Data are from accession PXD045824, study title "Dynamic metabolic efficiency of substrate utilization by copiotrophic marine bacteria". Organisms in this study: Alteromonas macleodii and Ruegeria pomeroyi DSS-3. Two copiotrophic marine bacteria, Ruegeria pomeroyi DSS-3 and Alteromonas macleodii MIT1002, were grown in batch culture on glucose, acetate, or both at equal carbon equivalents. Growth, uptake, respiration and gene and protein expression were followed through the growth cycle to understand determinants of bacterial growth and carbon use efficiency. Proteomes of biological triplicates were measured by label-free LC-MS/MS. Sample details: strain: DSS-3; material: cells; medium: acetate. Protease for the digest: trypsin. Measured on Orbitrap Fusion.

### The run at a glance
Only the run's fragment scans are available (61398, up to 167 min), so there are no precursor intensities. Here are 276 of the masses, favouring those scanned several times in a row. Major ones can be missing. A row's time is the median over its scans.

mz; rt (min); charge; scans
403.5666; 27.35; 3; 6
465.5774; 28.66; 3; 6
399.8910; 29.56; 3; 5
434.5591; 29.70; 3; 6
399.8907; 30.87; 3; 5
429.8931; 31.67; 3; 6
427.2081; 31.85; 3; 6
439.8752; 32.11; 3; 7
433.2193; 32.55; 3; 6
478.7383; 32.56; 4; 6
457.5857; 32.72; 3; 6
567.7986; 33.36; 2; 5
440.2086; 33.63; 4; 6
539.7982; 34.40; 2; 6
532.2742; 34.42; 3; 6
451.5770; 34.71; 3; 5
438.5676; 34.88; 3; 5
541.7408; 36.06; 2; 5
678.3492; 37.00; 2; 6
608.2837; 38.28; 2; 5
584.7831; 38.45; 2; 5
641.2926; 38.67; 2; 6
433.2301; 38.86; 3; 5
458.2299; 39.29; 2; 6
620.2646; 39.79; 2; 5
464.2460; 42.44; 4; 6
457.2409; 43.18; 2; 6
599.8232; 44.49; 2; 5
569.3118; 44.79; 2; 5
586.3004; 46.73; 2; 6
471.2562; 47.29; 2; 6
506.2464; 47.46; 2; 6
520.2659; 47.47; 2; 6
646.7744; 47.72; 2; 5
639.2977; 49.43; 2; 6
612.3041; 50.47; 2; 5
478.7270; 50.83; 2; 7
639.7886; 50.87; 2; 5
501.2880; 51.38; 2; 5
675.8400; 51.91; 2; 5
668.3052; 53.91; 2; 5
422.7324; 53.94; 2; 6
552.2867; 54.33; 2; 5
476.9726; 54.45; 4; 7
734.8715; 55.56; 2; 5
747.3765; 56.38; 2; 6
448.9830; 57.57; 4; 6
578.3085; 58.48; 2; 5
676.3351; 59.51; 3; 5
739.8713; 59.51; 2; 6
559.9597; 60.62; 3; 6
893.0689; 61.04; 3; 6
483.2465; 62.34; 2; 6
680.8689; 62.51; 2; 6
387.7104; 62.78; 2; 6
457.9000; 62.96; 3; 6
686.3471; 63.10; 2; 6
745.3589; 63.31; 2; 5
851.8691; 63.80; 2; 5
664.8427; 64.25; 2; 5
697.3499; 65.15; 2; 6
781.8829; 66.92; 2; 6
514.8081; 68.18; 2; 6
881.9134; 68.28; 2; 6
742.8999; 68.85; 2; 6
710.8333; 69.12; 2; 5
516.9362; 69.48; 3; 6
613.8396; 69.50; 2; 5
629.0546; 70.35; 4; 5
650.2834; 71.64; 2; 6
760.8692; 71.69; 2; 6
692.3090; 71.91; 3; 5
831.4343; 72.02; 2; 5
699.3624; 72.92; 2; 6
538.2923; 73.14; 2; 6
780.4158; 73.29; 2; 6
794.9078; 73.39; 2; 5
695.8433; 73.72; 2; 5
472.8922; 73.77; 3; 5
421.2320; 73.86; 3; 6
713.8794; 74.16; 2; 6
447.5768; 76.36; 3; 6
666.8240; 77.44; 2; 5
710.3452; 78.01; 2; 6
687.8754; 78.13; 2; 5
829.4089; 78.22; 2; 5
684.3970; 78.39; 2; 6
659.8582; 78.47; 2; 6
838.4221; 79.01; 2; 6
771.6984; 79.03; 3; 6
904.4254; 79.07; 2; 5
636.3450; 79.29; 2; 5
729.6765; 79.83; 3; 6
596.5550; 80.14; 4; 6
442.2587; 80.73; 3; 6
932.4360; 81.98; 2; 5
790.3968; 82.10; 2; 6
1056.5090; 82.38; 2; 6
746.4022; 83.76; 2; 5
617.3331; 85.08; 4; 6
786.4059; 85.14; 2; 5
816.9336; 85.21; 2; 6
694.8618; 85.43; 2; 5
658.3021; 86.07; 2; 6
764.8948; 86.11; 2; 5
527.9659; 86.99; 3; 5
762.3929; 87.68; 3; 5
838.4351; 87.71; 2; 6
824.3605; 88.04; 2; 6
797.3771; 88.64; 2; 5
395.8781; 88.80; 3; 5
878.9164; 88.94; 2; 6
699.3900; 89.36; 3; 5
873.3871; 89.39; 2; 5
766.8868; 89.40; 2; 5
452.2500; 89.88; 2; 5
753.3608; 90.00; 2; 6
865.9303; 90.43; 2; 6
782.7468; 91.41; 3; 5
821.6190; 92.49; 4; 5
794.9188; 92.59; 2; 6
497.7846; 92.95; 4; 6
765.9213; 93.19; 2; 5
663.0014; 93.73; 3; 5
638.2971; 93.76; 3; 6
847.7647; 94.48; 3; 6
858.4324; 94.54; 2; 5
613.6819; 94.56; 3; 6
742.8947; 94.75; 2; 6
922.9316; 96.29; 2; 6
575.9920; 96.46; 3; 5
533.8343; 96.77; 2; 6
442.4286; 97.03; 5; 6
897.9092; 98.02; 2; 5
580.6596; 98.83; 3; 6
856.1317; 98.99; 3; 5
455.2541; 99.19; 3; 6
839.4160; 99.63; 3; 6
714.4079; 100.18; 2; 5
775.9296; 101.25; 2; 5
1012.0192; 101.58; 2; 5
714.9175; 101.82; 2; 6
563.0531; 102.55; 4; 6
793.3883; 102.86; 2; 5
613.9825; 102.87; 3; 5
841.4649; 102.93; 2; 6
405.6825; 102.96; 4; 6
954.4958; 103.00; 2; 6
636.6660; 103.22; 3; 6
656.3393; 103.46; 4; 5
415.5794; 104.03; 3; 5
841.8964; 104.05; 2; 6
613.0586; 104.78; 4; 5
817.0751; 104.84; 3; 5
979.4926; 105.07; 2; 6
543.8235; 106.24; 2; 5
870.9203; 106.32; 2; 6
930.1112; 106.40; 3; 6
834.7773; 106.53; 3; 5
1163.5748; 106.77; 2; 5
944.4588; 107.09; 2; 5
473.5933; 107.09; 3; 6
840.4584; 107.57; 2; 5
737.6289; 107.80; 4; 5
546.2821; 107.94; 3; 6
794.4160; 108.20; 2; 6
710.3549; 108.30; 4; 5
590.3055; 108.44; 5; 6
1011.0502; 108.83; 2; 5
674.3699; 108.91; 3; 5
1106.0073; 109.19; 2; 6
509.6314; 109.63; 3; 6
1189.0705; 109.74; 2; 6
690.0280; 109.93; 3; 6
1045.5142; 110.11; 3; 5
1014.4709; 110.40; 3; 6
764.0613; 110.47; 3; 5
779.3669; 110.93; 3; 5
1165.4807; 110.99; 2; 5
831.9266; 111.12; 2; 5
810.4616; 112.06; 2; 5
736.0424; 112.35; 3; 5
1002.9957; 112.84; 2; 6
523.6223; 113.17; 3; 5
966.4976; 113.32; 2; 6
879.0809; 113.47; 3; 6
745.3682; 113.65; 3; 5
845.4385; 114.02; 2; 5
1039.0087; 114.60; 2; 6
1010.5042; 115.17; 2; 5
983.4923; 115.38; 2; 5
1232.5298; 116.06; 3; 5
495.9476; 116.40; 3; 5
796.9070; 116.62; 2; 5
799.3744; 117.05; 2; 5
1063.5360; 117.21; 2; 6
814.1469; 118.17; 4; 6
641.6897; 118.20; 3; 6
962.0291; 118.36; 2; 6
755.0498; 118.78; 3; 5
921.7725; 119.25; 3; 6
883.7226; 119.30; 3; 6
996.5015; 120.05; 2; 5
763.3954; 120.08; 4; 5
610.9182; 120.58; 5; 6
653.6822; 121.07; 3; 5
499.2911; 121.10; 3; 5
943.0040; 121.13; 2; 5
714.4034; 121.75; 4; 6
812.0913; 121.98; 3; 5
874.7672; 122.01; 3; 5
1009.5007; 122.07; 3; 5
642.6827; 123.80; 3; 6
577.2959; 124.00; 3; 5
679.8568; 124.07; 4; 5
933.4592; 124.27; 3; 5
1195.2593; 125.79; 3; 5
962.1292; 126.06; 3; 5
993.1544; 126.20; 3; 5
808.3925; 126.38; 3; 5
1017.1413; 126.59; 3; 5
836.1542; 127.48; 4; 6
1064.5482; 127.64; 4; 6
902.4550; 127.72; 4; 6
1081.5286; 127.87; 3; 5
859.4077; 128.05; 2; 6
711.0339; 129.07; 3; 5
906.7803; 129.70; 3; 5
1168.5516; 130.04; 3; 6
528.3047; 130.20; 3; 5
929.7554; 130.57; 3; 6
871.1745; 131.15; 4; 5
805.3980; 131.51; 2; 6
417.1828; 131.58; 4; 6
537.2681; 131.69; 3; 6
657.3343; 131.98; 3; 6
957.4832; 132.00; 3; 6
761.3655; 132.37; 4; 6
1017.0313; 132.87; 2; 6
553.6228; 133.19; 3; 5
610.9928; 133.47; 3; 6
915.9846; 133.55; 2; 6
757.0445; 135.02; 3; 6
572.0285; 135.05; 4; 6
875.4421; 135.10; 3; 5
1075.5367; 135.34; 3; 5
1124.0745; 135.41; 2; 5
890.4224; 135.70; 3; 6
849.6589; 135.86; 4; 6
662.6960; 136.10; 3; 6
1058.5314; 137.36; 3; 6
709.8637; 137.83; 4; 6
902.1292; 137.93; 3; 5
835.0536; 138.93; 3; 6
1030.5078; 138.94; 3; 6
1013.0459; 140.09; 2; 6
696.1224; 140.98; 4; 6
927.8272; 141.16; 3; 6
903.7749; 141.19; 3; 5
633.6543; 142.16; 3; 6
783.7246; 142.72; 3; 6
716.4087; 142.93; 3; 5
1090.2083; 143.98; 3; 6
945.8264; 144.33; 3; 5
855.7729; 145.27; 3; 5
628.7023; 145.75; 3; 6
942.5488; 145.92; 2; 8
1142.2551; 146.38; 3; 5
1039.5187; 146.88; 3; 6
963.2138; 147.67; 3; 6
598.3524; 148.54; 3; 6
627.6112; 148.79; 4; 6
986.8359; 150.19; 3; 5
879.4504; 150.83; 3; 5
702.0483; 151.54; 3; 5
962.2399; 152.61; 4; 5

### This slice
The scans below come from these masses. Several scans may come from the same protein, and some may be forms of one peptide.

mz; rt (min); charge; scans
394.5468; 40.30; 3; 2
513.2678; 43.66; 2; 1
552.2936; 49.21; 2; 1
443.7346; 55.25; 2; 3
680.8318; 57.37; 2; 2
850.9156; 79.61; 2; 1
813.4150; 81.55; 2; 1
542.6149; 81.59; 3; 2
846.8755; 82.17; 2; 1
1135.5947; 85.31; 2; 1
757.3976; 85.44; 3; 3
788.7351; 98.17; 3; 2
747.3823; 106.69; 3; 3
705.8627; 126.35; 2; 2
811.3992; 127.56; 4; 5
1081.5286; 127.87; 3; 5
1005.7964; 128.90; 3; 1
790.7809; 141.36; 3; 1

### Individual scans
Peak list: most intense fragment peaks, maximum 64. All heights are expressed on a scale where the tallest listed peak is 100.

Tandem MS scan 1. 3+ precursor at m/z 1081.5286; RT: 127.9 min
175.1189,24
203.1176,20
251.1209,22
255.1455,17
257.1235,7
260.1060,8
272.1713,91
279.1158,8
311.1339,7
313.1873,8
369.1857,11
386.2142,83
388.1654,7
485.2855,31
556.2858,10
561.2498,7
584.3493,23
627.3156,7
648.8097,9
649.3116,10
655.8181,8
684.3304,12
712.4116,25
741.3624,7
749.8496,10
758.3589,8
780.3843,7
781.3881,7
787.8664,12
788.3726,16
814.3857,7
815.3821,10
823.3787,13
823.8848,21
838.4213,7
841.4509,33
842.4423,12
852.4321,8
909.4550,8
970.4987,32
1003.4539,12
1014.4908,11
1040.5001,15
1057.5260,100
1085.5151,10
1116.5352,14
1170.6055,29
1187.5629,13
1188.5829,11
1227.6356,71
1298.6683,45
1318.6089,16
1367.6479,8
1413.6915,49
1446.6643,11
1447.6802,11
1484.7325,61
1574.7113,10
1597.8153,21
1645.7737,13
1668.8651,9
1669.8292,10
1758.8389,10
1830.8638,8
Proposed sequence: FMGPGAAYAHIAMQQAIADAGLSEEQVVNPR
Probability correct: 99%
Annotation:
175.1189,y1
251.1209,a2
255.1455,y2-NH3
257.1235,int(QQ)
260.1060,int(MQ)
272.1713,y2
279.1158,b2
313.1873,int(QAI)
369.1857,y3-NH3
386.2142,y3
388.1654,int(MQQ)
485.2855,y4
561.2498,b6
584.3493,y5
712.4116,y6
787.8664,b15++
788.3726,b15++ iso1
814.3857,b16-H2O++
823.3787,b16++
823.8848,b16++ iso1
841.4509,y7
970.4987,y8
1003.4539,b10
1040.5001,y9-NH3
1057.5260,y9
1116.5352,b11
1170.6055,y10
1187.5629,b12
1227.6356,y11
1298.6683,y12
1318.6089,b13
1413.6915,y13
1446.6643,b14
1447.6802,b14 iso1
1484.7325,y14
1574.7113,b15
1597.8153,y15
1645.7737,b16
1668.8651,y16
1758.8389,b17

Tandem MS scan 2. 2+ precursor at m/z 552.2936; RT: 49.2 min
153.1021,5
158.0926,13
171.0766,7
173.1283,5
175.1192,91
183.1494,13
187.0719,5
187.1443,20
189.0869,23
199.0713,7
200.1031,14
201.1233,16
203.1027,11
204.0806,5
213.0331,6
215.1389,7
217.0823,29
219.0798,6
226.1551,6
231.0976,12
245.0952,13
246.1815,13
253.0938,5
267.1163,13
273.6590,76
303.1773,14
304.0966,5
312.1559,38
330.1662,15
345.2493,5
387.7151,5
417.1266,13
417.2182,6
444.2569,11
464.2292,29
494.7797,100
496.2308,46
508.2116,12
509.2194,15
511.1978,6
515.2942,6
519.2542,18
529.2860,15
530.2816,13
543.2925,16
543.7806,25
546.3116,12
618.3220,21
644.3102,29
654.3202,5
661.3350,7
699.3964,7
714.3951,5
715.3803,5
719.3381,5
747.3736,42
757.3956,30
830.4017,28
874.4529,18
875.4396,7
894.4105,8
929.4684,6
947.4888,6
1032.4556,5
Proposed sequence: DTLLDNTRR
Probability correct: 95%
Annotation:
158.0926,y1-NH3
175.1192,y1
187.1443,int(TL-CO)
189.0869,a2
199.0713,b2-H2O
215.1389,int(TL)
217.0823,b2
273.6590,y4++
312.1559,b3-H2O
330.1662,b3
387.7151,y6++
444.2569,y7++
494.7797,y8++
529.2860,y4-NH3
543.2925,prec-H2O++
543.7806,prec-NH3++
546.3116,y4
644.3102,y5-NH3
661.3350,y5
757.3956,y6-NH3
929.4684,b8

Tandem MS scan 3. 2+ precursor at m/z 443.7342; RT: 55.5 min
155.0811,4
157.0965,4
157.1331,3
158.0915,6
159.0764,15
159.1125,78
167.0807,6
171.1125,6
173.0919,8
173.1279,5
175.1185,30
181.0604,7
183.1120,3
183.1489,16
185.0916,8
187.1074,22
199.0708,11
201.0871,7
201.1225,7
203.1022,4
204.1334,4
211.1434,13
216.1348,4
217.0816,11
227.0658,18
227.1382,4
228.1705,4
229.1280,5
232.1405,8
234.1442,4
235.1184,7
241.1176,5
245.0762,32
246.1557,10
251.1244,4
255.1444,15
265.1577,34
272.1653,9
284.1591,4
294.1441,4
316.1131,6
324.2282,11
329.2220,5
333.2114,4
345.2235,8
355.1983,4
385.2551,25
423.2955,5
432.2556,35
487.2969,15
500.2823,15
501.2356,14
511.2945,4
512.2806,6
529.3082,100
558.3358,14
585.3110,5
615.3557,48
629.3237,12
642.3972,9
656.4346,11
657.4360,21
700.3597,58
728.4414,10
Proposed sequence: EDLPSVAR
Probability correct: 99%
Annotation:
158.0915,y1-NH3
175.1185,y1
217.0816,a2
227.0658,b2-H2O
229.1280,y2-NH3
245.0762,b2
246.1557,y2
265.1577,y5++
284.1591,int(PSV)
345.2235,y3
355.1983,int(PSVA)
432.2556,y4
511.2945,y5-H2O
512.2806,y5-NH3
529.3082,y5
642.3972,y6

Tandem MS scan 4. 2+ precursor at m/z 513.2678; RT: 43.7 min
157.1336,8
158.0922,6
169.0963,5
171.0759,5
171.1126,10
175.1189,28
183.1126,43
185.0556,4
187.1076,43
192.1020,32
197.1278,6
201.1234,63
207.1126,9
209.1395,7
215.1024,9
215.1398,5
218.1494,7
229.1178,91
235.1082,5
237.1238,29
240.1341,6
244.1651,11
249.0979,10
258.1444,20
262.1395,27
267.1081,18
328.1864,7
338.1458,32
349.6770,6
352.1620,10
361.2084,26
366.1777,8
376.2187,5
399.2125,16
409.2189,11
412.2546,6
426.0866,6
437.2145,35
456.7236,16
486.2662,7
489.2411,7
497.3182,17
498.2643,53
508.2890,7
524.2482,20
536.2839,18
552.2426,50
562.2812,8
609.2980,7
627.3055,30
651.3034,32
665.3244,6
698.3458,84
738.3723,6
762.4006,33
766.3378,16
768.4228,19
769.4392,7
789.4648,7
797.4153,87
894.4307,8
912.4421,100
Proposed sequence: IDVAEHVDK
Probability correct: 99%
Annotation:
171.1126,int(VA)
187.1076,int(DV-CO)
201.1234,a2
215.1024,int(DV)
229.1178,b2
249.0979,int(EH-H2O)
262.1395,y2
267.1081,int(EH)
328.1864,b3
338.1458,int(AEH)
349.6770,y6++
352.1620,int(HVD)
361.2084,y3
366.1777,int(EHV)
399.2125,y7++
437.2145,int(VAEH)
456.7236,y8++
498.2643,y4
609.2980,y5-H2O
627.3055,y5
665.3244,b6
698.3458,y6
797.4153,y7
894.4307,y8-H2O
912.4421,y8

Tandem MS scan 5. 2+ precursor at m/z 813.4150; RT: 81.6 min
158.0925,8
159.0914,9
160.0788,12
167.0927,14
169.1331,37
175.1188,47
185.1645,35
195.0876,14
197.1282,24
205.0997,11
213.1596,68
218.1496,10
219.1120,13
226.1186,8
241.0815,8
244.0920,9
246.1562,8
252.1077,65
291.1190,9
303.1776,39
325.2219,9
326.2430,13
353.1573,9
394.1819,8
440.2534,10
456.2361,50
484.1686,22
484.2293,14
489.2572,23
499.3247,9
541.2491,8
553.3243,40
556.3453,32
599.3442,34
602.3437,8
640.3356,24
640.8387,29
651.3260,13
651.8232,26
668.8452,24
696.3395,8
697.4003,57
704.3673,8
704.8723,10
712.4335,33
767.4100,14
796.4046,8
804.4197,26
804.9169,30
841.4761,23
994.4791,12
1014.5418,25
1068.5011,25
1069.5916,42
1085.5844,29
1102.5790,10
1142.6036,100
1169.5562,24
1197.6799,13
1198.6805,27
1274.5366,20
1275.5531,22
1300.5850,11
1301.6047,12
Proposed sequence: FAAGHGANNALLWGAR
Probability correct: 99%
Annotation:
158.0925,y1-NH3
159.0914,Imm-W
175.1188,y1
219.1120,b2
246.1562,y2
252.1077,int(GHG)
303.1776,y3
456.2361,a5
484.2293,b5
489.2572,y4
541.2491,b6
602.3437,y5
640.3356,y12++
640.8387,y12++ iso1
668.8452,y13++
704.3673,y14++
704.8723,y14++ iso1
804.4197,prec-H2O++
804.9169,prec-H2O++ iso1
1014.5418,y9
1085.5844,y10
1142.6036,y11

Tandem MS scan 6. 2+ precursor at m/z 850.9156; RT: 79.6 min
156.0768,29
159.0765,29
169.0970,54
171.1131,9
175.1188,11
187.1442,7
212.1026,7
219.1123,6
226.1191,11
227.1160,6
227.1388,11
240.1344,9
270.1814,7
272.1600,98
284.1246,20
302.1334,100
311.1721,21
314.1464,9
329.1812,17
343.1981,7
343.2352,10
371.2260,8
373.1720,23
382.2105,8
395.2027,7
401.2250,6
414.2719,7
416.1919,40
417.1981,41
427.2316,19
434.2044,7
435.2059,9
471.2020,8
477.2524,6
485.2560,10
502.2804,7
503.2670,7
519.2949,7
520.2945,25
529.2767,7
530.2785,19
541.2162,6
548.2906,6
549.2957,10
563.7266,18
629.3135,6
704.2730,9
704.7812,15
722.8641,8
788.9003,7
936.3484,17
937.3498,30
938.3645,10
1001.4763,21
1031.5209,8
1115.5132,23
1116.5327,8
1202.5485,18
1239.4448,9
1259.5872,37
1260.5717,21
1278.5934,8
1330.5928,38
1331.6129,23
Proposed sequence: TGLVAGSGGPSTSAMLSAH
Probability correct: 99%
Annotation:
156.0768,y1
159.0765,b2
212.1026,int(GGP)
227.1160,y2
270.1814,int(GLV)
272.1600,b3
314.1464,y3
343.2352,a4
371.2260,b4
373.1720,int(PSTS)
427.2316,y4
629.3135,y6
1001.4763,y10
1115.5132,y12
1202.5485,y13
1259.5872,y14
1330.5928,y15

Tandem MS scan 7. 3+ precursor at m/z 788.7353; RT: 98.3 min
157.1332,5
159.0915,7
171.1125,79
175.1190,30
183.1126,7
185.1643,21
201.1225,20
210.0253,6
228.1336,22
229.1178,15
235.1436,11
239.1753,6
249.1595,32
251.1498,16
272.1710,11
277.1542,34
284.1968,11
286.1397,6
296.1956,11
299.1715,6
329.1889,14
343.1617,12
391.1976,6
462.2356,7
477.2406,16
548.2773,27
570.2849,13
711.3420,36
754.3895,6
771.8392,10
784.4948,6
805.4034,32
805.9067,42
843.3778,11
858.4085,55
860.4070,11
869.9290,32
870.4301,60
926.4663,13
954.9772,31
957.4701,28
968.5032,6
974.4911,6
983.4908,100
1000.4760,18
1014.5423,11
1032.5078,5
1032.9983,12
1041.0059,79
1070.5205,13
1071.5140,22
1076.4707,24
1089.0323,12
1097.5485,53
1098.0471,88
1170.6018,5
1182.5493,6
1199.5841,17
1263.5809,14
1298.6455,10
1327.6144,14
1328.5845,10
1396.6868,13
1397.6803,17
Proposed sequence: AVLDGGIEGRPENVVFYATSNR
Probability correct: 99%
Annotation:
171.1125,b2
175.1190,y1
201.1225,int(LD-CO)
228.1336,int(GGI)
229.1178,int(LD)
284.1968,b3
286.1397,int(LDG)
343.1617,int(ENV)
477.2406,y4
548.2773,y5
711.3420,y6
805.4034,y14++
805.9067,y14++ iso1
858.4085,y7
869.9290,y15++
870.4301,y15++ iso1
926.4663,y16++
954.9772,y17++
957.4701,y8
968.5032,b10
974.4911,y18-H2O++
983.4908,y18++
1041.0059,y19++
1089.0323,y20-NH3++
1097.5485,y20++
1098.0471,y20++ iso1
1170.6018,y10
1396.6868,y12
1397.6803,y12 iso1

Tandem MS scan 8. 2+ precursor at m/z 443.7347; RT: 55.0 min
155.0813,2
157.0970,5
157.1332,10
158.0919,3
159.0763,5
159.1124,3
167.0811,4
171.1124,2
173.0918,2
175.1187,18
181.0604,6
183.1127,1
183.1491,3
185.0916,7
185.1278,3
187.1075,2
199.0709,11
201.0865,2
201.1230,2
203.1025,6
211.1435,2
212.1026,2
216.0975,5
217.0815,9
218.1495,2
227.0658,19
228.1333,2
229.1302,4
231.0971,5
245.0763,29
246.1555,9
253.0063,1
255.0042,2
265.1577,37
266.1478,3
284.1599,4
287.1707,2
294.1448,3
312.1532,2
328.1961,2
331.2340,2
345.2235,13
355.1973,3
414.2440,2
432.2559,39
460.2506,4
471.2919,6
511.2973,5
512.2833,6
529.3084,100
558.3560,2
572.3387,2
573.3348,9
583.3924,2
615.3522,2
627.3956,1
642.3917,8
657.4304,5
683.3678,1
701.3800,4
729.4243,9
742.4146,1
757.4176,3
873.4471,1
Same precursor as scan 3. Recurring here: that scan's b2, y1, y2, y3, y4, y5, y5++ and y6.
Proposed sequence: EDLPSVAR
Probability correct: 99%
Annotation:
157.0970,int(PS-CO)
158.0919,y1-NH3
159.1124,int(SV-CO)
167.0811,int(PS-H2O)
171.1124,int(VA)
175.1187,y1
183.1491,int(LP-CO)
185.0916,int(PS)
187.1075,int(SV)
211.1435,int(LP)
217.0815,a2
227.0658,b2-H2O
229.1302,y2-NH3
245.0763,b2
246.1555,y2
265.1577,y5++
266.1478,int(PSV-H2O)
284.1599,int(PSV)
328.1961,y3-NH3
345.2235,y3
355.1973,int(PSVA)
414.2440,y4-H2O
432.2559,y4
511.2973,y5-H2O
512.2833,y5-NH3
529.3084,y5
642.3917,y6
757.4176,y7

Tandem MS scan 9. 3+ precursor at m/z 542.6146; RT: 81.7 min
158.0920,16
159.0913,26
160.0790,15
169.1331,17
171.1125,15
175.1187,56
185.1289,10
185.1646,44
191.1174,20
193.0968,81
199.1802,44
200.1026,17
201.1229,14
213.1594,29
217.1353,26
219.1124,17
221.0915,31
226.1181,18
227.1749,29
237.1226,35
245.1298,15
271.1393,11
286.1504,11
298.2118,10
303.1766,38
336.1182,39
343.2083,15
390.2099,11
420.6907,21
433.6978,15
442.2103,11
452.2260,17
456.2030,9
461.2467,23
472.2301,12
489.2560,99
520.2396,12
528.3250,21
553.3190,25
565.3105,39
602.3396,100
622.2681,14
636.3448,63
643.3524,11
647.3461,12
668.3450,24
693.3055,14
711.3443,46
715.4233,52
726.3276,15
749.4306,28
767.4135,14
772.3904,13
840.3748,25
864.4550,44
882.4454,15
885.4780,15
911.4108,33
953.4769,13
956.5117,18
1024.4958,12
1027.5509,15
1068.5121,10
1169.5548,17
Same neutral mass as scan 5, at another charge and at about the same time. The peaks in common include that scan's b2, y1, y3, y4 and y5.
Proposed sequence: FAAGHGANNALLWGAR
Probability correct: 99%
Annotation:
158.0920,y1-NH3
159.0913,Imm-W
175.1187,y1
191.1174,a2
200.1026,int(AAG)
219.1124,b2
245.1298,y4++
286.1504,y3-NH3
303.1766,y3
420.6907,b9++
472.2301,y4-NH3
489.2560,y4
602.3396,y5
715.4233,y6
726.3276,b8
840.3748,b9
911.4108,b10
1024.4958,b11
Probable co-eluting peptide: LLAVAQAALEDGKPAR (3+, m/z 541.65): b2 227.1749, b3 298.2118, y3 343.2083, y5 528.3250, y6 643.3524, y7 772.3904, y8 885.4780, y9 956.5117, y10 1027.5509

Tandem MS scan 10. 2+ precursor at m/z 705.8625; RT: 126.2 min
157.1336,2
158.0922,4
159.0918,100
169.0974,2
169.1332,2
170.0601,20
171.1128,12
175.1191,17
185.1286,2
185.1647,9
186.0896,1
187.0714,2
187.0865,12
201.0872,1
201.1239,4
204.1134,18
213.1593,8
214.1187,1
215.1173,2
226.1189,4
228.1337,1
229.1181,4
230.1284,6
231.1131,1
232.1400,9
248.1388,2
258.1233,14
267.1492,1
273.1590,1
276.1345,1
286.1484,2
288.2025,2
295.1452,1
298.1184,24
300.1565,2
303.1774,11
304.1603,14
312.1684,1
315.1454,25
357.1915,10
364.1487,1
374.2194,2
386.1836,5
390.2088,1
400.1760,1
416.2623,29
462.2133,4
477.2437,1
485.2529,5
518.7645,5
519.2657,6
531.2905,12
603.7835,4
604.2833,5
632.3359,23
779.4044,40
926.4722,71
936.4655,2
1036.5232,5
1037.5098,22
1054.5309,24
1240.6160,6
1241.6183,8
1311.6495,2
Proposed sequence: VAWQFFTDLAGR
Probability correct: 99%
Annotation:
157.1336,int(LA-CO)
158.0922,y1-NH3
159.0918,Imm-W
171.1128,b2
175.1191,y1
185.1286,int(LA)
201.1239,int(DL-CO)
229.1181,int(DL)
230.1284,int(AW-CO)
232.1400,y2
248.1388,int(QF-CO)
258.1233,int(AW)
267.1492,int(FF-CO)
276.1345,int(QF)
286.1484,y3-NH3
295.1452,int(FF)
300.1565,int(DLA)
303.1774,y3
315.1454,int(WQ)
357.1915,b3
364.1487,int(FTD)
386.1836,int(AWQ)
390.2088,y7++
416.2623,y4
462.2133,int(WQF)
485.2529,b4
518.7645,y9-H2O++
519.2657,y9-H2O++ iso1
531.2905,y5
632.3359,y6
779.4044,y7
926.4722,y8
1036.5232,y9-H2O
1037.5098,y9-NH3
1054.5309,y9
1240.6160,y10
1241.6183,y10 iso1
1311.6495,y11

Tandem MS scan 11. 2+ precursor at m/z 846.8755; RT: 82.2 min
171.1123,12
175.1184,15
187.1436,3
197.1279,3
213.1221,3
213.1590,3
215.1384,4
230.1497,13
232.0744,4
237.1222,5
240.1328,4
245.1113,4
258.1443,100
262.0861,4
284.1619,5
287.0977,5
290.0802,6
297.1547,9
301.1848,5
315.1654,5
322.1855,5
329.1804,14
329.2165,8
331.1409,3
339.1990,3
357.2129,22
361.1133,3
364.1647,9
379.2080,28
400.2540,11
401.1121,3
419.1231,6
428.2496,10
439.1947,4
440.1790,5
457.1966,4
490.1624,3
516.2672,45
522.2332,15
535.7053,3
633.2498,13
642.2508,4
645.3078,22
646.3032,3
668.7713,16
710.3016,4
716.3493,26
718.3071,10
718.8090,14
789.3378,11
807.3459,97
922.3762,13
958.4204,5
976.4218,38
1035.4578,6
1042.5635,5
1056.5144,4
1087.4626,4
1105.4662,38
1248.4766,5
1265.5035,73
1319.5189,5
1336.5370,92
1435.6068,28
Proposed sequence: SGIVAC(cam)EEMAEHGFR
Probability correct: 99%
Annotation:
175.1184,y1
213.1590,int(IV)
230.1497,a3
232.0744,int(AC(cam))
240.1328,b3-H2O
258.1443,b3
262.0861,int(C(cam)E-CO)
290.0802,int(C(cam)E)
322.1855,y2
329.2165,a4
331.1409,int(VAC(cam))
339.1990,b4-H2O
357.2129,b4
379.2080,y3
400.2540,a5
401.1121,int(C(cam)EE-H2O)
419.1231,int(C(cam)EE)
428.2496,b5
490.1624,int(AC(cam)EE)
516.2672,y4
633.2498,y10++
645.3078,y5
668.7713,y11++
716.3493,y6
718.3071,y12++
718.8090,y12++ iso1
958.4204,y8-H2O
976.4218,y8
1087.4626,y9-H2O
1105.4662,y9
1248.4766,y10-NH3
1265.5035,y10
1319.5189,y11-NH3
1336.5370,y11
1435.6068,y12
Probable co-eluting peptide: GLGNDMALDPGMGTC(cam)GK (2+, m/z 847.37): b2 171.1123, y3 364.1647, y5 522.2332, y8 807.3459, y9 922.3762, y10 1035.4578

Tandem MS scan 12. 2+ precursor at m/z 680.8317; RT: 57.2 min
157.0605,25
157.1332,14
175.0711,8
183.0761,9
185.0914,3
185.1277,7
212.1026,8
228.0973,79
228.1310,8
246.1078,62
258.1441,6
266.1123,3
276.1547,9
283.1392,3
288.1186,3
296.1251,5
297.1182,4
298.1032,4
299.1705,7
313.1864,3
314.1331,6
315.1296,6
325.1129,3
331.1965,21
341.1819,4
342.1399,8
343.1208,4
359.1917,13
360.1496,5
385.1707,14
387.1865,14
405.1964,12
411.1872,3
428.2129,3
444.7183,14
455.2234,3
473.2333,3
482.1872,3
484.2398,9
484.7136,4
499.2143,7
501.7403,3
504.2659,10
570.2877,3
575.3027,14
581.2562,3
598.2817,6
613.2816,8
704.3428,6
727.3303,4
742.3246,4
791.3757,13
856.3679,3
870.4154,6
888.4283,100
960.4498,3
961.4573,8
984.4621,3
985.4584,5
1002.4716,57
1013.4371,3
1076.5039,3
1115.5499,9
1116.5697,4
Proposed sequence: SSAINPSEAVEEK
Probability correct: 99%
Annotation:
157.0605,b2-H2O
157.1332,int(AI-CO)
175.0711,b2
185.0914,int(PS)
185.1277,int(AI)
212.1026,int(NP)
228.0973,b3-H2O
246.1078,b3
258.1441,y2-H2O
276.1547,y2
288.1186,int(SEA)
296.1251,int(PSE-H2O)
299.1705,int(AIN)
314.1331,int(PSE)
331.1965,a4
341.1819,b4-H2O
359.1917,b4
385.1707,int(PSEA)
387.1865,y3-H2O
405.1964,y3
444.7183,y8++
455.2234,b5-H2O
473.2333,b5
484.2398,int(PSEAV)
501.7403,y9++
504.2659,y4
570.2877,b6
575.3027,y5
613.2816,int(PSEAVE)
704.3428,y6
791.3757,y7
870.4154,y8-H2O
888.4283,y8
984.4621,y9-H2O
1002.4716,y9
1115.5499,y10

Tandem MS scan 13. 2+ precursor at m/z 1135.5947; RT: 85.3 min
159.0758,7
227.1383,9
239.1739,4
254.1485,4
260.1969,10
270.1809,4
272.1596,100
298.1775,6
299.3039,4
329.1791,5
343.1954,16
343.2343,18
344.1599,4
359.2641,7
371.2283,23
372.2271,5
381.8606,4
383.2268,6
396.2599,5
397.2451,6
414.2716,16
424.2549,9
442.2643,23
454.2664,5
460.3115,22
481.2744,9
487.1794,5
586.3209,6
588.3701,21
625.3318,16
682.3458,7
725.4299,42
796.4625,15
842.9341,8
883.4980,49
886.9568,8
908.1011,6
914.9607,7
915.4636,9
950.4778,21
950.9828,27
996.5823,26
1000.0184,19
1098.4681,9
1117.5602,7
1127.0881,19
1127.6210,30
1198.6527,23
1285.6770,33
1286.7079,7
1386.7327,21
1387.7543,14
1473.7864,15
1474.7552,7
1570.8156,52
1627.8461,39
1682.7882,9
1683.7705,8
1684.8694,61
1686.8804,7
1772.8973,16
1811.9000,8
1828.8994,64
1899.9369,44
Relative to scan 6, this peptide measures about 569.36 Da heavier. The peaks in common include scan 6's b2, b3 and b4. Shifted by that mass: that scan's y1 to 725.4299 (y6 here), y2 to 796.4625 (y7 here), y3 to 883.4980 (y8 here), y4 to 996.5823 (y9 here), y6 to 1198.6527 (y11 here).
Proposed sequence: TGLVAGSGGPSTSAMLSAHQTVLK
Probability correct: 99%
Annotation:
159.0758,b2
254.1485,b3-H2O
260.1969,y2
270.1809,int(GLV)
272.1596,b3
329.1791,int(QTV)
343.2343,a4
359.2641,y3
371.2283,b4
414.2716,a5
424.2549,b5-H2O
442.2643,b5
460.3115,y4
481.2744,b6-H2O
586.3209,b7
588.3701,y5
625.3318,b8-H2O
682.3458,b9-H2O
725.4299,y6
796.4625,y7
842.9341,y17++
883.4980,y8
914.9607,y19++
915.4636,y19++ iso1
950.4778,y20++
950.9828,y20++ iso1
996.5823,y9
1000.0184,y21++
1127.0881,prec-NH3++
1127.6210,y10
1198.6527,y11
1285.6770,y12
1386.7327,y13
1473.7864,y14
1570.8156,y15
1627.8461,y16
1682.7882,b19
1684.8694,y17
1811.9000,y19-NH3
1828.8994,y19
1899.9369,y20

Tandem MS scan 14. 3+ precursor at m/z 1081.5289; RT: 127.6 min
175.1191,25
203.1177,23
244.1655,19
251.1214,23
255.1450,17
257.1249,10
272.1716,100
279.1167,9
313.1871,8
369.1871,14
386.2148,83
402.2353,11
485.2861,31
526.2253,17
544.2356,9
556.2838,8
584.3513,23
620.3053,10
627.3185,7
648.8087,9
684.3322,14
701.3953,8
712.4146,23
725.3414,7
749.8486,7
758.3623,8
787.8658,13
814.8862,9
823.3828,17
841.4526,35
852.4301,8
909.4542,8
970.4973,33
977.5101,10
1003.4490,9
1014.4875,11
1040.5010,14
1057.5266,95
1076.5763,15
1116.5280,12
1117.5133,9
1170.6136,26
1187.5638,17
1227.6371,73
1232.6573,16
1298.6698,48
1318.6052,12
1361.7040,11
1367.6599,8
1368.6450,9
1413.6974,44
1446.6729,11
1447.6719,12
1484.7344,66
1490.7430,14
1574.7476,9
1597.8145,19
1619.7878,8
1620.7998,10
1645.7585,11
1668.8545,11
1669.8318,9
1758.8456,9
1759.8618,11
The same precursor as scan 1 and at about the same time. Shared peaks include scan 1's y9, y10, y11, y12, y13, y14, y15 and y16.
Proposed sequence: FMGPGAAYAHIAMQQAIADAGLSEEQVVNPR
Probability correct: 99%
Annotation:
175.1191,y1
251.1214,a2
255.1450,y2-NH3
257.1249,int(QQ)
272.1716,y2
279.1167,b2
313.1871,int(QAI)
369.1871,y3-NH3
386.2148,y3
485.2861,y4
584.3513,y5
712.4146,y6
787.8658,b15++
823.3828,b16++
841.4526,y7
970.4973,y8
1003.4490,b10
1040.5010,y9-NH3
1057.5266,y9
1116.5280,b11
1170.6136,y10
1187.5638,b12
1227.6371,y11
1298.6698,y12
1318.6052,b13
1413.6974,y13
1446.6729,b14
1447.6719,b14 iso1
1484.7344,y14
1597.8145,y15
1645.7585,b16
1668.8545,y16
1758.8456,b17
1759.8618,b17 iso1

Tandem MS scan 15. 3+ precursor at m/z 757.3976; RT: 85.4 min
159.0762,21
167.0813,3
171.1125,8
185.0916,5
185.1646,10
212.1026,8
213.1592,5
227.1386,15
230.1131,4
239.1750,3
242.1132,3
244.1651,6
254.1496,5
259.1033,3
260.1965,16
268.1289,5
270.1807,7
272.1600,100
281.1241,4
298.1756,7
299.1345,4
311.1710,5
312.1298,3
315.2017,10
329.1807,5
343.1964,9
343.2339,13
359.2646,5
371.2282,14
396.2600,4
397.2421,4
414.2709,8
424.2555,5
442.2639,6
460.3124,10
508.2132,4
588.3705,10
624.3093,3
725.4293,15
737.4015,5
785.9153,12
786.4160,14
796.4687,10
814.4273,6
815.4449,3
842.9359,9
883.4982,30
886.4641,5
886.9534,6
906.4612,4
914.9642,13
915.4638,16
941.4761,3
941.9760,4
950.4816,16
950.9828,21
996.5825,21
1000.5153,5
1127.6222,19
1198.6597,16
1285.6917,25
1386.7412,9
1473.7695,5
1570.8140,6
Same neutral mass as scan 13, at another charge and at about the same time. The peaks in common include scan 13's y11, y12, y13, y14, y15, y17++, y19++ and y20++.
Proposed sequence: TGLVAGSGGPSTSAMLSAHQTVLK
Probability correct: 99%
Annotation:
159.0762,b2
167.0813,int(PS-H2O)
171.1125,int(GL)
185.0916,int(PS)
185.1646,int(LV-CO)
212.1026,int(GGP)
213.1592,int(LV)
230.1131,int(QT)
242.1132,int(GPS)
244.1651,a3
254.1496,b3-H2O
259.1033,int(GSGG)
260.1965,y2
270.1807,int(GLV)
272.1600,b3
299.1345,int(SGGP)
311.1710,int(QTV-H2O)
329.1807,int(QTV)
343.2339,a4
359.2646,y3
371.2282,b4
414.2709,a5
424.2555,b5-H2O
442.2639,b5
460.3124,y4
588.3705,y5
725.4293,y6
785.9153,y15++
786.4160,y15++ iso1
796.4687,y7
814.4273,y16++
842.9359,y17++
883.4982,y8
914.9642,y19++
915.4638,y19++ iso1
941.4761,y20-H2O++
941.9760,y20-NH3++
950.4816,y20++
950.9828,y20++ iso1
996.5825,y9
1127.6222,y10
1198.6597,y11
1285.6917,y12
1386.7412,y13
1473.7695,y14
1570.8140,y15

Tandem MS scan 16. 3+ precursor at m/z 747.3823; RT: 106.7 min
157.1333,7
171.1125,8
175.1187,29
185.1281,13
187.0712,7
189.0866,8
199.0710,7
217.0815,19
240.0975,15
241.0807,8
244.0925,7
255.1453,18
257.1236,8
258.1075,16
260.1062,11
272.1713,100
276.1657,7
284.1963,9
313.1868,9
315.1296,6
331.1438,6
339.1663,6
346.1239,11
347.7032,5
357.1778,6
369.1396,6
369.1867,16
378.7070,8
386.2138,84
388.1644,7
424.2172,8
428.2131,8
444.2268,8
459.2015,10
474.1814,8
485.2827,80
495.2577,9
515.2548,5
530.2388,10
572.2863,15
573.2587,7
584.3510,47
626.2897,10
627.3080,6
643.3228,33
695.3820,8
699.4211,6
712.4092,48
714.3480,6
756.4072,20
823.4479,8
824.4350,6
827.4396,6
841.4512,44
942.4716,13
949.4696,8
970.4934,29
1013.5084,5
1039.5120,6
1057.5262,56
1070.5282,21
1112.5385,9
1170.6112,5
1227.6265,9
Relative to scan 1, the neutral mass is about 1002.44 Da lighter. Shared peaks include scan 1's y4, y5, y6, y7, y8, y9, y10 and y11. Moved by the same mass: scan 1's b12 to 185.1281 (b2 here), b14 to 444.2268 (b4 here), b15 to 572.2863 (b5 here), b16 to 643.3228 (b6 here), b17 to 756.4072 (b7 here).
Proposed sequence: IAMQQAIADAGLSEEQVVNPR
Probability correct: 99%
Annotation:
157.1333,a2
171.1125,int(GL)
175.1187,y1
185.1281,b2
187.0712,int(AD)
189.0866,int(SE-CO)
199.0710,int(SE-H2O)
217.0815,int(SE)
240.0975,int(EQ-H2O)
244.0925,int(DAG)
255.1453,y2-NH3
257.1236,int(QQ)
258.1075,int(EQ)
260.1062,int(MQ)
272.1713,y2
313.1868,int(QAI)
315.1296,int(ADAG)
331.1438,int(AMQ)
339.1663,int(EQV-H2O)
346.1239,int(SEE)
357.1778,int(EQV)
369.1867,y3-NH3
386.2138,y3
388.1644,int(MQQ)
444.2268,b4
459.2015,int(AMQQ)
474.1814,int(SEEQ)
485.2827,y4
572.2863,b5
584.3510,y5
626.2897,b6-NH3
643.3228,b6
695.3820,y6-NH3
712.4092,y6
756.4072,b7
823.4479,y7-H2O
827.4396,b8
841.4512,y7
942.4716,b9
970.4934,y8
1013.5084,b10
1039.5120,y9-H2O
1057.5262,y9
1070.5282,b11
1170.6112,y10
1227.6265,y11

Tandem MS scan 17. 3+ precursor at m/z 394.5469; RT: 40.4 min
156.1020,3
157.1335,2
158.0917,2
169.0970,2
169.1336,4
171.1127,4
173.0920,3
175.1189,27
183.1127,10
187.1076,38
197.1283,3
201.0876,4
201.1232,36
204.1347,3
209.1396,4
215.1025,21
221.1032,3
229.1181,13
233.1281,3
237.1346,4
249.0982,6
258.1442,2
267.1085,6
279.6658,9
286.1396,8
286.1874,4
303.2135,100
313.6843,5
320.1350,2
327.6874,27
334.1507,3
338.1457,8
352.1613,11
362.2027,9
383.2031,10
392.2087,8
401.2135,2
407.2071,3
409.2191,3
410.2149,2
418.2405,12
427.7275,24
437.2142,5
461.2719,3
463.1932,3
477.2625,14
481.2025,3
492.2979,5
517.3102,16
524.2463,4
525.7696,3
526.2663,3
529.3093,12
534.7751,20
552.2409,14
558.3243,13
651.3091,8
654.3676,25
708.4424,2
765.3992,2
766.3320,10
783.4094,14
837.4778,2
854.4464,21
Relative to scan 4, this peptide measures about 156.10 Da heavier. Recurring here: scan 4's b2. Moved by the same mass: scan 4's y2 to 418.2405 (y3 here), y3 to 517.3102 (y4 here), y4 to 654.3676 (y5 here), y5 to 783.4094 (y6 here), y6 to 854.4464 (y7 here).
Proposed sequence: IDVAEHVDKR
Probability correct: 99%
Annotation:
158.0917,y1-NH3
171.1127,int(VA)
173.0920,int(AE-CO)
175.1189,y1
187.1076,int(DV-CO)
201.0876,int(AE)
201.1232,a2
209.1396,int(HV-CO)
215.1025,int(DV)
229.1181,b2
237.1346,int(HV)
249.0982,int(EH-H2O)
267.1085,int(EH)
286.1396,int(DVA)
286.1874,y2-NH3
303.2135,y2
320.1350,int(AEH-H2O)
327.6874,y5++
338.1457,int(AEH)
352.1613,int(HVD)
383.2031,y6-H2O++
392.2087,y6++
401.2135,y3-NH3
418.2405,y3
427.7275,y7++
437.2142,int(VAEH)
477.2625,y8++
481.2025,int(EHVD)
517.3102,y4
525.7696,y9-H2O++
526.2663,y9-NH3++
534.7751,y9++
654.3676,y5
765.3992,y6-H2O
783.4094,y6
854.4464,y7

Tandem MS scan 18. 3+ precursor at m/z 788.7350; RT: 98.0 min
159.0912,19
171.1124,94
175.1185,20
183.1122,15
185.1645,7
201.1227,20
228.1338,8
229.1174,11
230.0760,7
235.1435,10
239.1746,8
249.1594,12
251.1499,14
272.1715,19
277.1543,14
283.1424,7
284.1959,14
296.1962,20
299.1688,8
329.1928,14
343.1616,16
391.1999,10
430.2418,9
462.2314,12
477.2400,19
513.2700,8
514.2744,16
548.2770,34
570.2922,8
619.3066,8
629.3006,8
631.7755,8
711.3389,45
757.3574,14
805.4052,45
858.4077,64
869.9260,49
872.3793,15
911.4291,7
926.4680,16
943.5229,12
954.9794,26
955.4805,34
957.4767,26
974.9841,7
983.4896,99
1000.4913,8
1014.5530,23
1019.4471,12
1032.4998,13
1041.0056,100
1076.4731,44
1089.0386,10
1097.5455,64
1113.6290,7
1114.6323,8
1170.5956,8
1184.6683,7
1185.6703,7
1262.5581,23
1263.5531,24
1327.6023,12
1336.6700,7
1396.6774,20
The same precursor as scan 7 and at about the same time. The peaks in common include that scan's y12, y14++, y15++, y16++, y17++, y18++, y19++ and y20++.
Proposed sequence: AVLDGGIEGRPENVVFYATSNR
Probability correct: 99%
Annotation:
171.1124,b2
175.1185,y1
201.1227,int(LD-CO)
228.1338,int(GGI)
229.1174,int(LD)
230.0760,int(DGG)
284.1959,b3
343.1616,int(ENV)
477.2400,y4
513.2700,b6
548.2770,y5
711.3389,y6
805.4052,y14++
858.4077,y7
869.9260,y15++
926.4680,y16++
954.9794,y17++
955.4805,y17++ iso1
957.4767,y8
974.9841,y18-NH3++
983.4896,y18++
1041.0056,y19++
1089.0386,y20-NH3++
1097.5455,y20++
1170.5956,y10
1396.6774,y12
Probable co-eluting peptide: VYQAVASALELTPGR (2+, m/z 787.93): y3 329.1928, y4 430.2418, b4 462.2314, y9 943.5229, y10 1014.5530, y11 1113.6290

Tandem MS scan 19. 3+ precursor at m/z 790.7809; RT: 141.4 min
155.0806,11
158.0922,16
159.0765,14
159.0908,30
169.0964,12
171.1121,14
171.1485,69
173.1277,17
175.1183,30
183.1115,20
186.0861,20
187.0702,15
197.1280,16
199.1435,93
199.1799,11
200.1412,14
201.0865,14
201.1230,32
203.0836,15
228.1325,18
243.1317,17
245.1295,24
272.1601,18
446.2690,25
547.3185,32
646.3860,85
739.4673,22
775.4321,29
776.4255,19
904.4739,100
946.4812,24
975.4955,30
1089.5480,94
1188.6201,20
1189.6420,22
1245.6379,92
Proposed sequence: VVVTGLGIVSSIGVNAEEVTASLR
Probability correct: 99%
Annotation:
158.0922,y1-NH3
159.0765,int(TG)
171.1121,int(GL)
171.1485,a2
173.1277,int(VT-CO)
175.1183,y1
183.1115,int(VT-H2O)
186.0861,int(NA)
199.1435,b2
201.0865,int(AE)
201.1230,int(VT)
228.1325,int(GLG)
272.1601,int(TGL)
446.2690,y4
547.3185,y5
646.3860,y6
739.4673,b8
775.4321,y7
904.4739,y8
1089.5480,y10
1188.6201,y11
1245.6379,y12

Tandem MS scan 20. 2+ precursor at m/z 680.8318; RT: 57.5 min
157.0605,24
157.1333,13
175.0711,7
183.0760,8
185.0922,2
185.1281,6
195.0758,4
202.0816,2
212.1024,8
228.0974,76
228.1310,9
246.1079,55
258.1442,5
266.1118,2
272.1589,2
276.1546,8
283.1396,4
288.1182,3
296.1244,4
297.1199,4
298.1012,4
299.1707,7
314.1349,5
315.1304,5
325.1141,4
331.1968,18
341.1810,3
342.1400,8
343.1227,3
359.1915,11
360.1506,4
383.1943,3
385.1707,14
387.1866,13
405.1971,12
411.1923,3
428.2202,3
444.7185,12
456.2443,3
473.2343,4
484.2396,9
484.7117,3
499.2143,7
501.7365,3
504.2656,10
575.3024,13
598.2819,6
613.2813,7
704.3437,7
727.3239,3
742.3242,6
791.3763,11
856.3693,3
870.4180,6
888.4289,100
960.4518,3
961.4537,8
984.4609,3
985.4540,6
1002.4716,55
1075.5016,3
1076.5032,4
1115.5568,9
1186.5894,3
Same precursor as scan 12 and at about the same time. Shared peaks include that scan's y5, y6, y7, y8, y8++, y9, y9++ and y10.
Proposed sequence: SSAINPSEAVEEK
Probability correct: 99%
Annotation:
157.0605,b2-H2O
157.1333,int(AI-CO)
175.0711,b2
185.0922,int(PS)
185.1281,int(AI)
212.1024,int(NP)
228.0974,b3-H2O
246.1079,b3
258.1442,y2-H2O
272.1589,int(SAI)
276.1546,y2
288.1182,int(SEA)
296.1244,int(PSE-H2O)
299.1707,int(AIN)
314.1349,int(PSE)
331.1968,a4
341.1810,b4-H2O
359.1915,b4
385.1707,int(PSEA)
387.1866,y3-H2O
405.1971,y3
444.7185,y8++
473.2343,b5
484.2396,int(PSEAV)
501.7365,y9++
504.2656,y4
575.3024,y5
613.2813,int(PSEAVE)
704.3437,y6
791.3763,y7
870.4180,y8-H2O
888.4289,y8
984.4609,y9-H2O
985.4540,y9-NH3
1002.4716,y9
1115.5568,y10
1186.5894,y11

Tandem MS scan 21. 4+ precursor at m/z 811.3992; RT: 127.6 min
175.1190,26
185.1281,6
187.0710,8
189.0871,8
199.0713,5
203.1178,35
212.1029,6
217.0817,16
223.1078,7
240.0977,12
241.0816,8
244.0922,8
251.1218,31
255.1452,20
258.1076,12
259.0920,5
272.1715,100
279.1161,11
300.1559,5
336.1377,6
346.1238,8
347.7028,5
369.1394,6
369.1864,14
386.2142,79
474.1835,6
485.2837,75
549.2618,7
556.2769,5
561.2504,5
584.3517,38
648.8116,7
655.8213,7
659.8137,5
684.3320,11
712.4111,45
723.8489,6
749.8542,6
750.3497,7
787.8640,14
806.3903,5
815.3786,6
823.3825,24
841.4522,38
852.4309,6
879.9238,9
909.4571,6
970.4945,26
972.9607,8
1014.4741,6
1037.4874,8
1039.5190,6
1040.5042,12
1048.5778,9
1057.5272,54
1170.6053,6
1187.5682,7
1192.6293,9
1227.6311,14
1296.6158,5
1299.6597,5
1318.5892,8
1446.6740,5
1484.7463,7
Same neutral mass as scan 14, in a different charge state and at about the same time. The peaks in common include that scan's y5, y6, y7, y8, y9, y10, y11 and y14.
Proposed sequence: FMGPGAAYAHIAMQQAIADAGLSEEQVVNPR
Probability correct: 99%
Annotation:
175.1190,y1
185.1281,int(IA)
187.0710,int(AD)
189.0871,int(SE-CO)
199.0713,int(SE-H2O)
212.1029,int(NP)
217.0817,int(SE)
240.0977,int(EQ-H2O)
241.0816,int(EE-H2O)
244.0922,int(DAG)
251.1218,a2
255.1452,y2-NH3
258.1076,int(EQ)
259.0920,int(EE)
272.1715,y2
279.1161,b2
300.1559,int(IAD)
336.1377,b3
346.1238,int(SEE)
369.1864,y3-NH3
386.2142,y3
474.1835,int(SEEQ)
485.2837,y4
561.2504,b6
584.3517,y5
659.8137,b13++
712.4111,y6
787.8640,b15++
823.3825,b16++
841.4522,y7
879.9238,b17++
970.4945,y8
972.9607,b19++
1039.5190,y9-H2O
1040.5042,y9-NH3
1057.5272,y9
1170.6053,y10
1187.5682,b12
1227.6311,y11
1446.6740,b14
1484.7463,y14

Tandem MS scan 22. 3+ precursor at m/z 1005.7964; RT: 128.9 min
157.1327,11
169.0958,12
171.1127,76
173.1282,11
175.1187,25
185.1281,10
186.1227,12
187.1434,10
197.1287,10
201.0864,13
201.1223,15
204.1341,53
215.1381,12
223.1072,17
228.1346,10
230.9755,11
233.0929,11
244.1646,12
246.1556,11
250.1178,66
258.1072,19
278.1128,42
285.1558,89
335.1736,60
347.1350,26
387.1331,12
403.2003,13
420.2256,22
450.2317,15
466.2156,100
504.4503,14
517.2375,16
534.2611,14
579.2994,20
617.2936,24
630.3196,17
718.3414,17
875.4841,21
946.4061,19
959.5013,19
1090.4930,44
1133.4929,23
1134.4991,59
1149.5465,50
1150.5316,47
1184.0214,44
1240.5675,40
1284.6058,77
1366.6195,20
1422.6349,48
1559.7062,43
Proposed sequence: GLNYSITSAC(cam)STSLHC(cam)IGNAAEQIMMGK via the M+1 peak
Probability correct: 90%
Annotation:
171.1127,b2
173.1282,int(SI-CO)
186.1227,y2-H2O
187.1434,int(IT-CO)
197.1287,int(IT-H2O)
201.0864,int(AE)
201.1223,int(SI)
204.1341,y2
215.1381,int(IT)
228.1346,int(LN)
250.1178,int(NY-CO)
258.1072,int(EQ)
278.1128,int(NY)
285.1558,b3
335.1736,y3
466.2156,y4
517.2375,b5-H2O
579.2994,y5
630.3196,b6-H2O
1133.4929,y21++
1149.5465,y11
1184.0214,y22++
1240.5675,y23++
1422.6349,y13
1559.7062,y14

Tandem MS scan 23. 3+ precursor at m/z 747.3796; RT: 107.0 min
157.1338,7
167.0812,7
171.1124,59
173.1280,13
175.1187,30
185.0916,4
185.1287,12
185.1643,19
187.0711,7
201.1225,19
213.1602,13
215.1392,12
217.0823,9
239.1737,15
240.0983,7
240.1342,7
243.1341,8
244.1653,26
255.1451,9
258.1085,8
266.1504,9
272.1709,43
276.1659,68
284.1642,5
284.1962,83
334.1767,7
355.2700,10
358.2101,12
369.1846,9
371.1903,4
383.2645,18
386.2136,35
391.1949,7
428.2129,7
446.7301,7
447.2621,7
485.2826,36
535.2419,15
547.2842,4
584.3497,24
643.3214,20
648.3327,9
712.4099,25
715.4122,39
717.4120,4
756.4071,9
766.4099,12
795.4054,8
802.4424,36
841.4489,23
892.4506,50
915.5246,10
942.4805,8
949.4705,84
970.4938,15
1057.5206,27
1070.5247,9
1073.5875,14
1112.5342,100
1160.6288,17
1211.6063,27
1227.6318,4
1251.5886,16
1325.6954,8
The same precursor as scan 16 and at about the same time. Recurring here: that scan's y3, y4, y5, y6, y7, y8, y9 and y11.
Proposed sequence: IAMQQAIADAGLSEEQVVNPR
Probability correct: 99%
Annotation:
157.1338,a2
175.1187,y1
185.1287,b2
255.1451,y2-NH3
258.1085,int(ADA)
272.1709,y2
284.1642,y5-NH3++
369.1846,y3-NH3
371.1903,int(AIAD)
386.2136,y3
485.2826,y4
584.3497,y5
643.3214,b6
712.4099,y6
756.4071,b7
841.4489,y7
970.4938,y8
1057.5206,y9
1070.5247,b11
1227.6318,y11

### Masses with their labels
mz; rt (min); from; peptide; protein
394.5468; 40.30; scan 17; IDVAEHVDKR; fabB
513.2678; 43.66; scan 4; IDVAEHVDK; fabB
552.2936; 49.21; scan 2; DTLLDNTRR; AAA+ ATPase domain-containing protein (Q5LQ16)
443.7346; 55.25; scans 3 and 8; EDLPSVAR; AAA+ ATPase domain-containing protein (Q5LQ16)
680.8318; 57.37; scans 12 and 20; SSAINPSEAVEEK; AAA+ ATPase domain-containing protein (Q5LQ16)
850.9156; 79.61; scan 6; TGLVAGSGGPSTSAMLSAH; fabB
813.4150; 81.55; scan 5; FAAGHGANNALLWGAR; AAA+ ATPase domain-containing protein (Q5LQ16)
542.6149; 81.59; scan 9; FAAGHGANNALLWGAR; AAA+ ATPase domain-containing protein (Q5LQ16)
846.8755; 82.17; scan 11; SGIVAC(cam)EEMAEHGFR; fabB
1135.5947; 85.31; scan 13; TGLVAGSGGPSTSAMLSAHQTVLK; fabB
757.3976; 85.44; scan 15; TGLVAGSGGPSTSAMLSAHQTVLK; fabB
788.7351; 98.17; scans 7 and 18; AVLDGGIEGRPENVVFYATSNR; AAA+ ATPase domain-containing protein (Q5LQ16)
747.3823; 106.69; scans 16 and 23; IAMQQAIADAGLSEEQVVNPR; fabB
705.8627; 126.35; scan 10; VAWQFFTDLAGR; AAA+ ATPase domain-containing protein (Q5LQ16)
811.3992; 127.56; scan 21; FMGPGAAYAHIAMQQAIADAGLSEEQVVNPR; fabB
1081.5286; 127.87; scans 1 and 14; FMGPGAAYAHIAMQQAIADAGLSEEQVVNPR; fabB
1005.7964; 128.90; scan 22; GLNYSITSAC(cam)STSLHC(cam)IGNAAEQIMMGK via the M+1 peak; fabB
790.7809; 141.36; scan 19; VVVTGLGIVSSIGVNAEEVTASLR; fabB

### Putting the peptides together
- Scans 1, 4, 6, 11, 13, 14, 15, 16, 17, 19, 21, 22 and 23: 9 peptides of 3-oxoacyl-[acyl-carrier-protein] synthase 1 (fabB, Q5LKE1). These scans cover residues 4-27, 31-45, 54-63, 67-121 and 153-180 of its 409 residues.
- Scans 2, 3, 5, 7, 8, 9, 10, 12, 18 and 20: 6 peptides of AAA+ ATPase domain-containing protein (SPO2680, Q5LQ16). These scans cover residues 63-87, 117-124, 157-178, 192-204 and 263-274 of its 280 residues.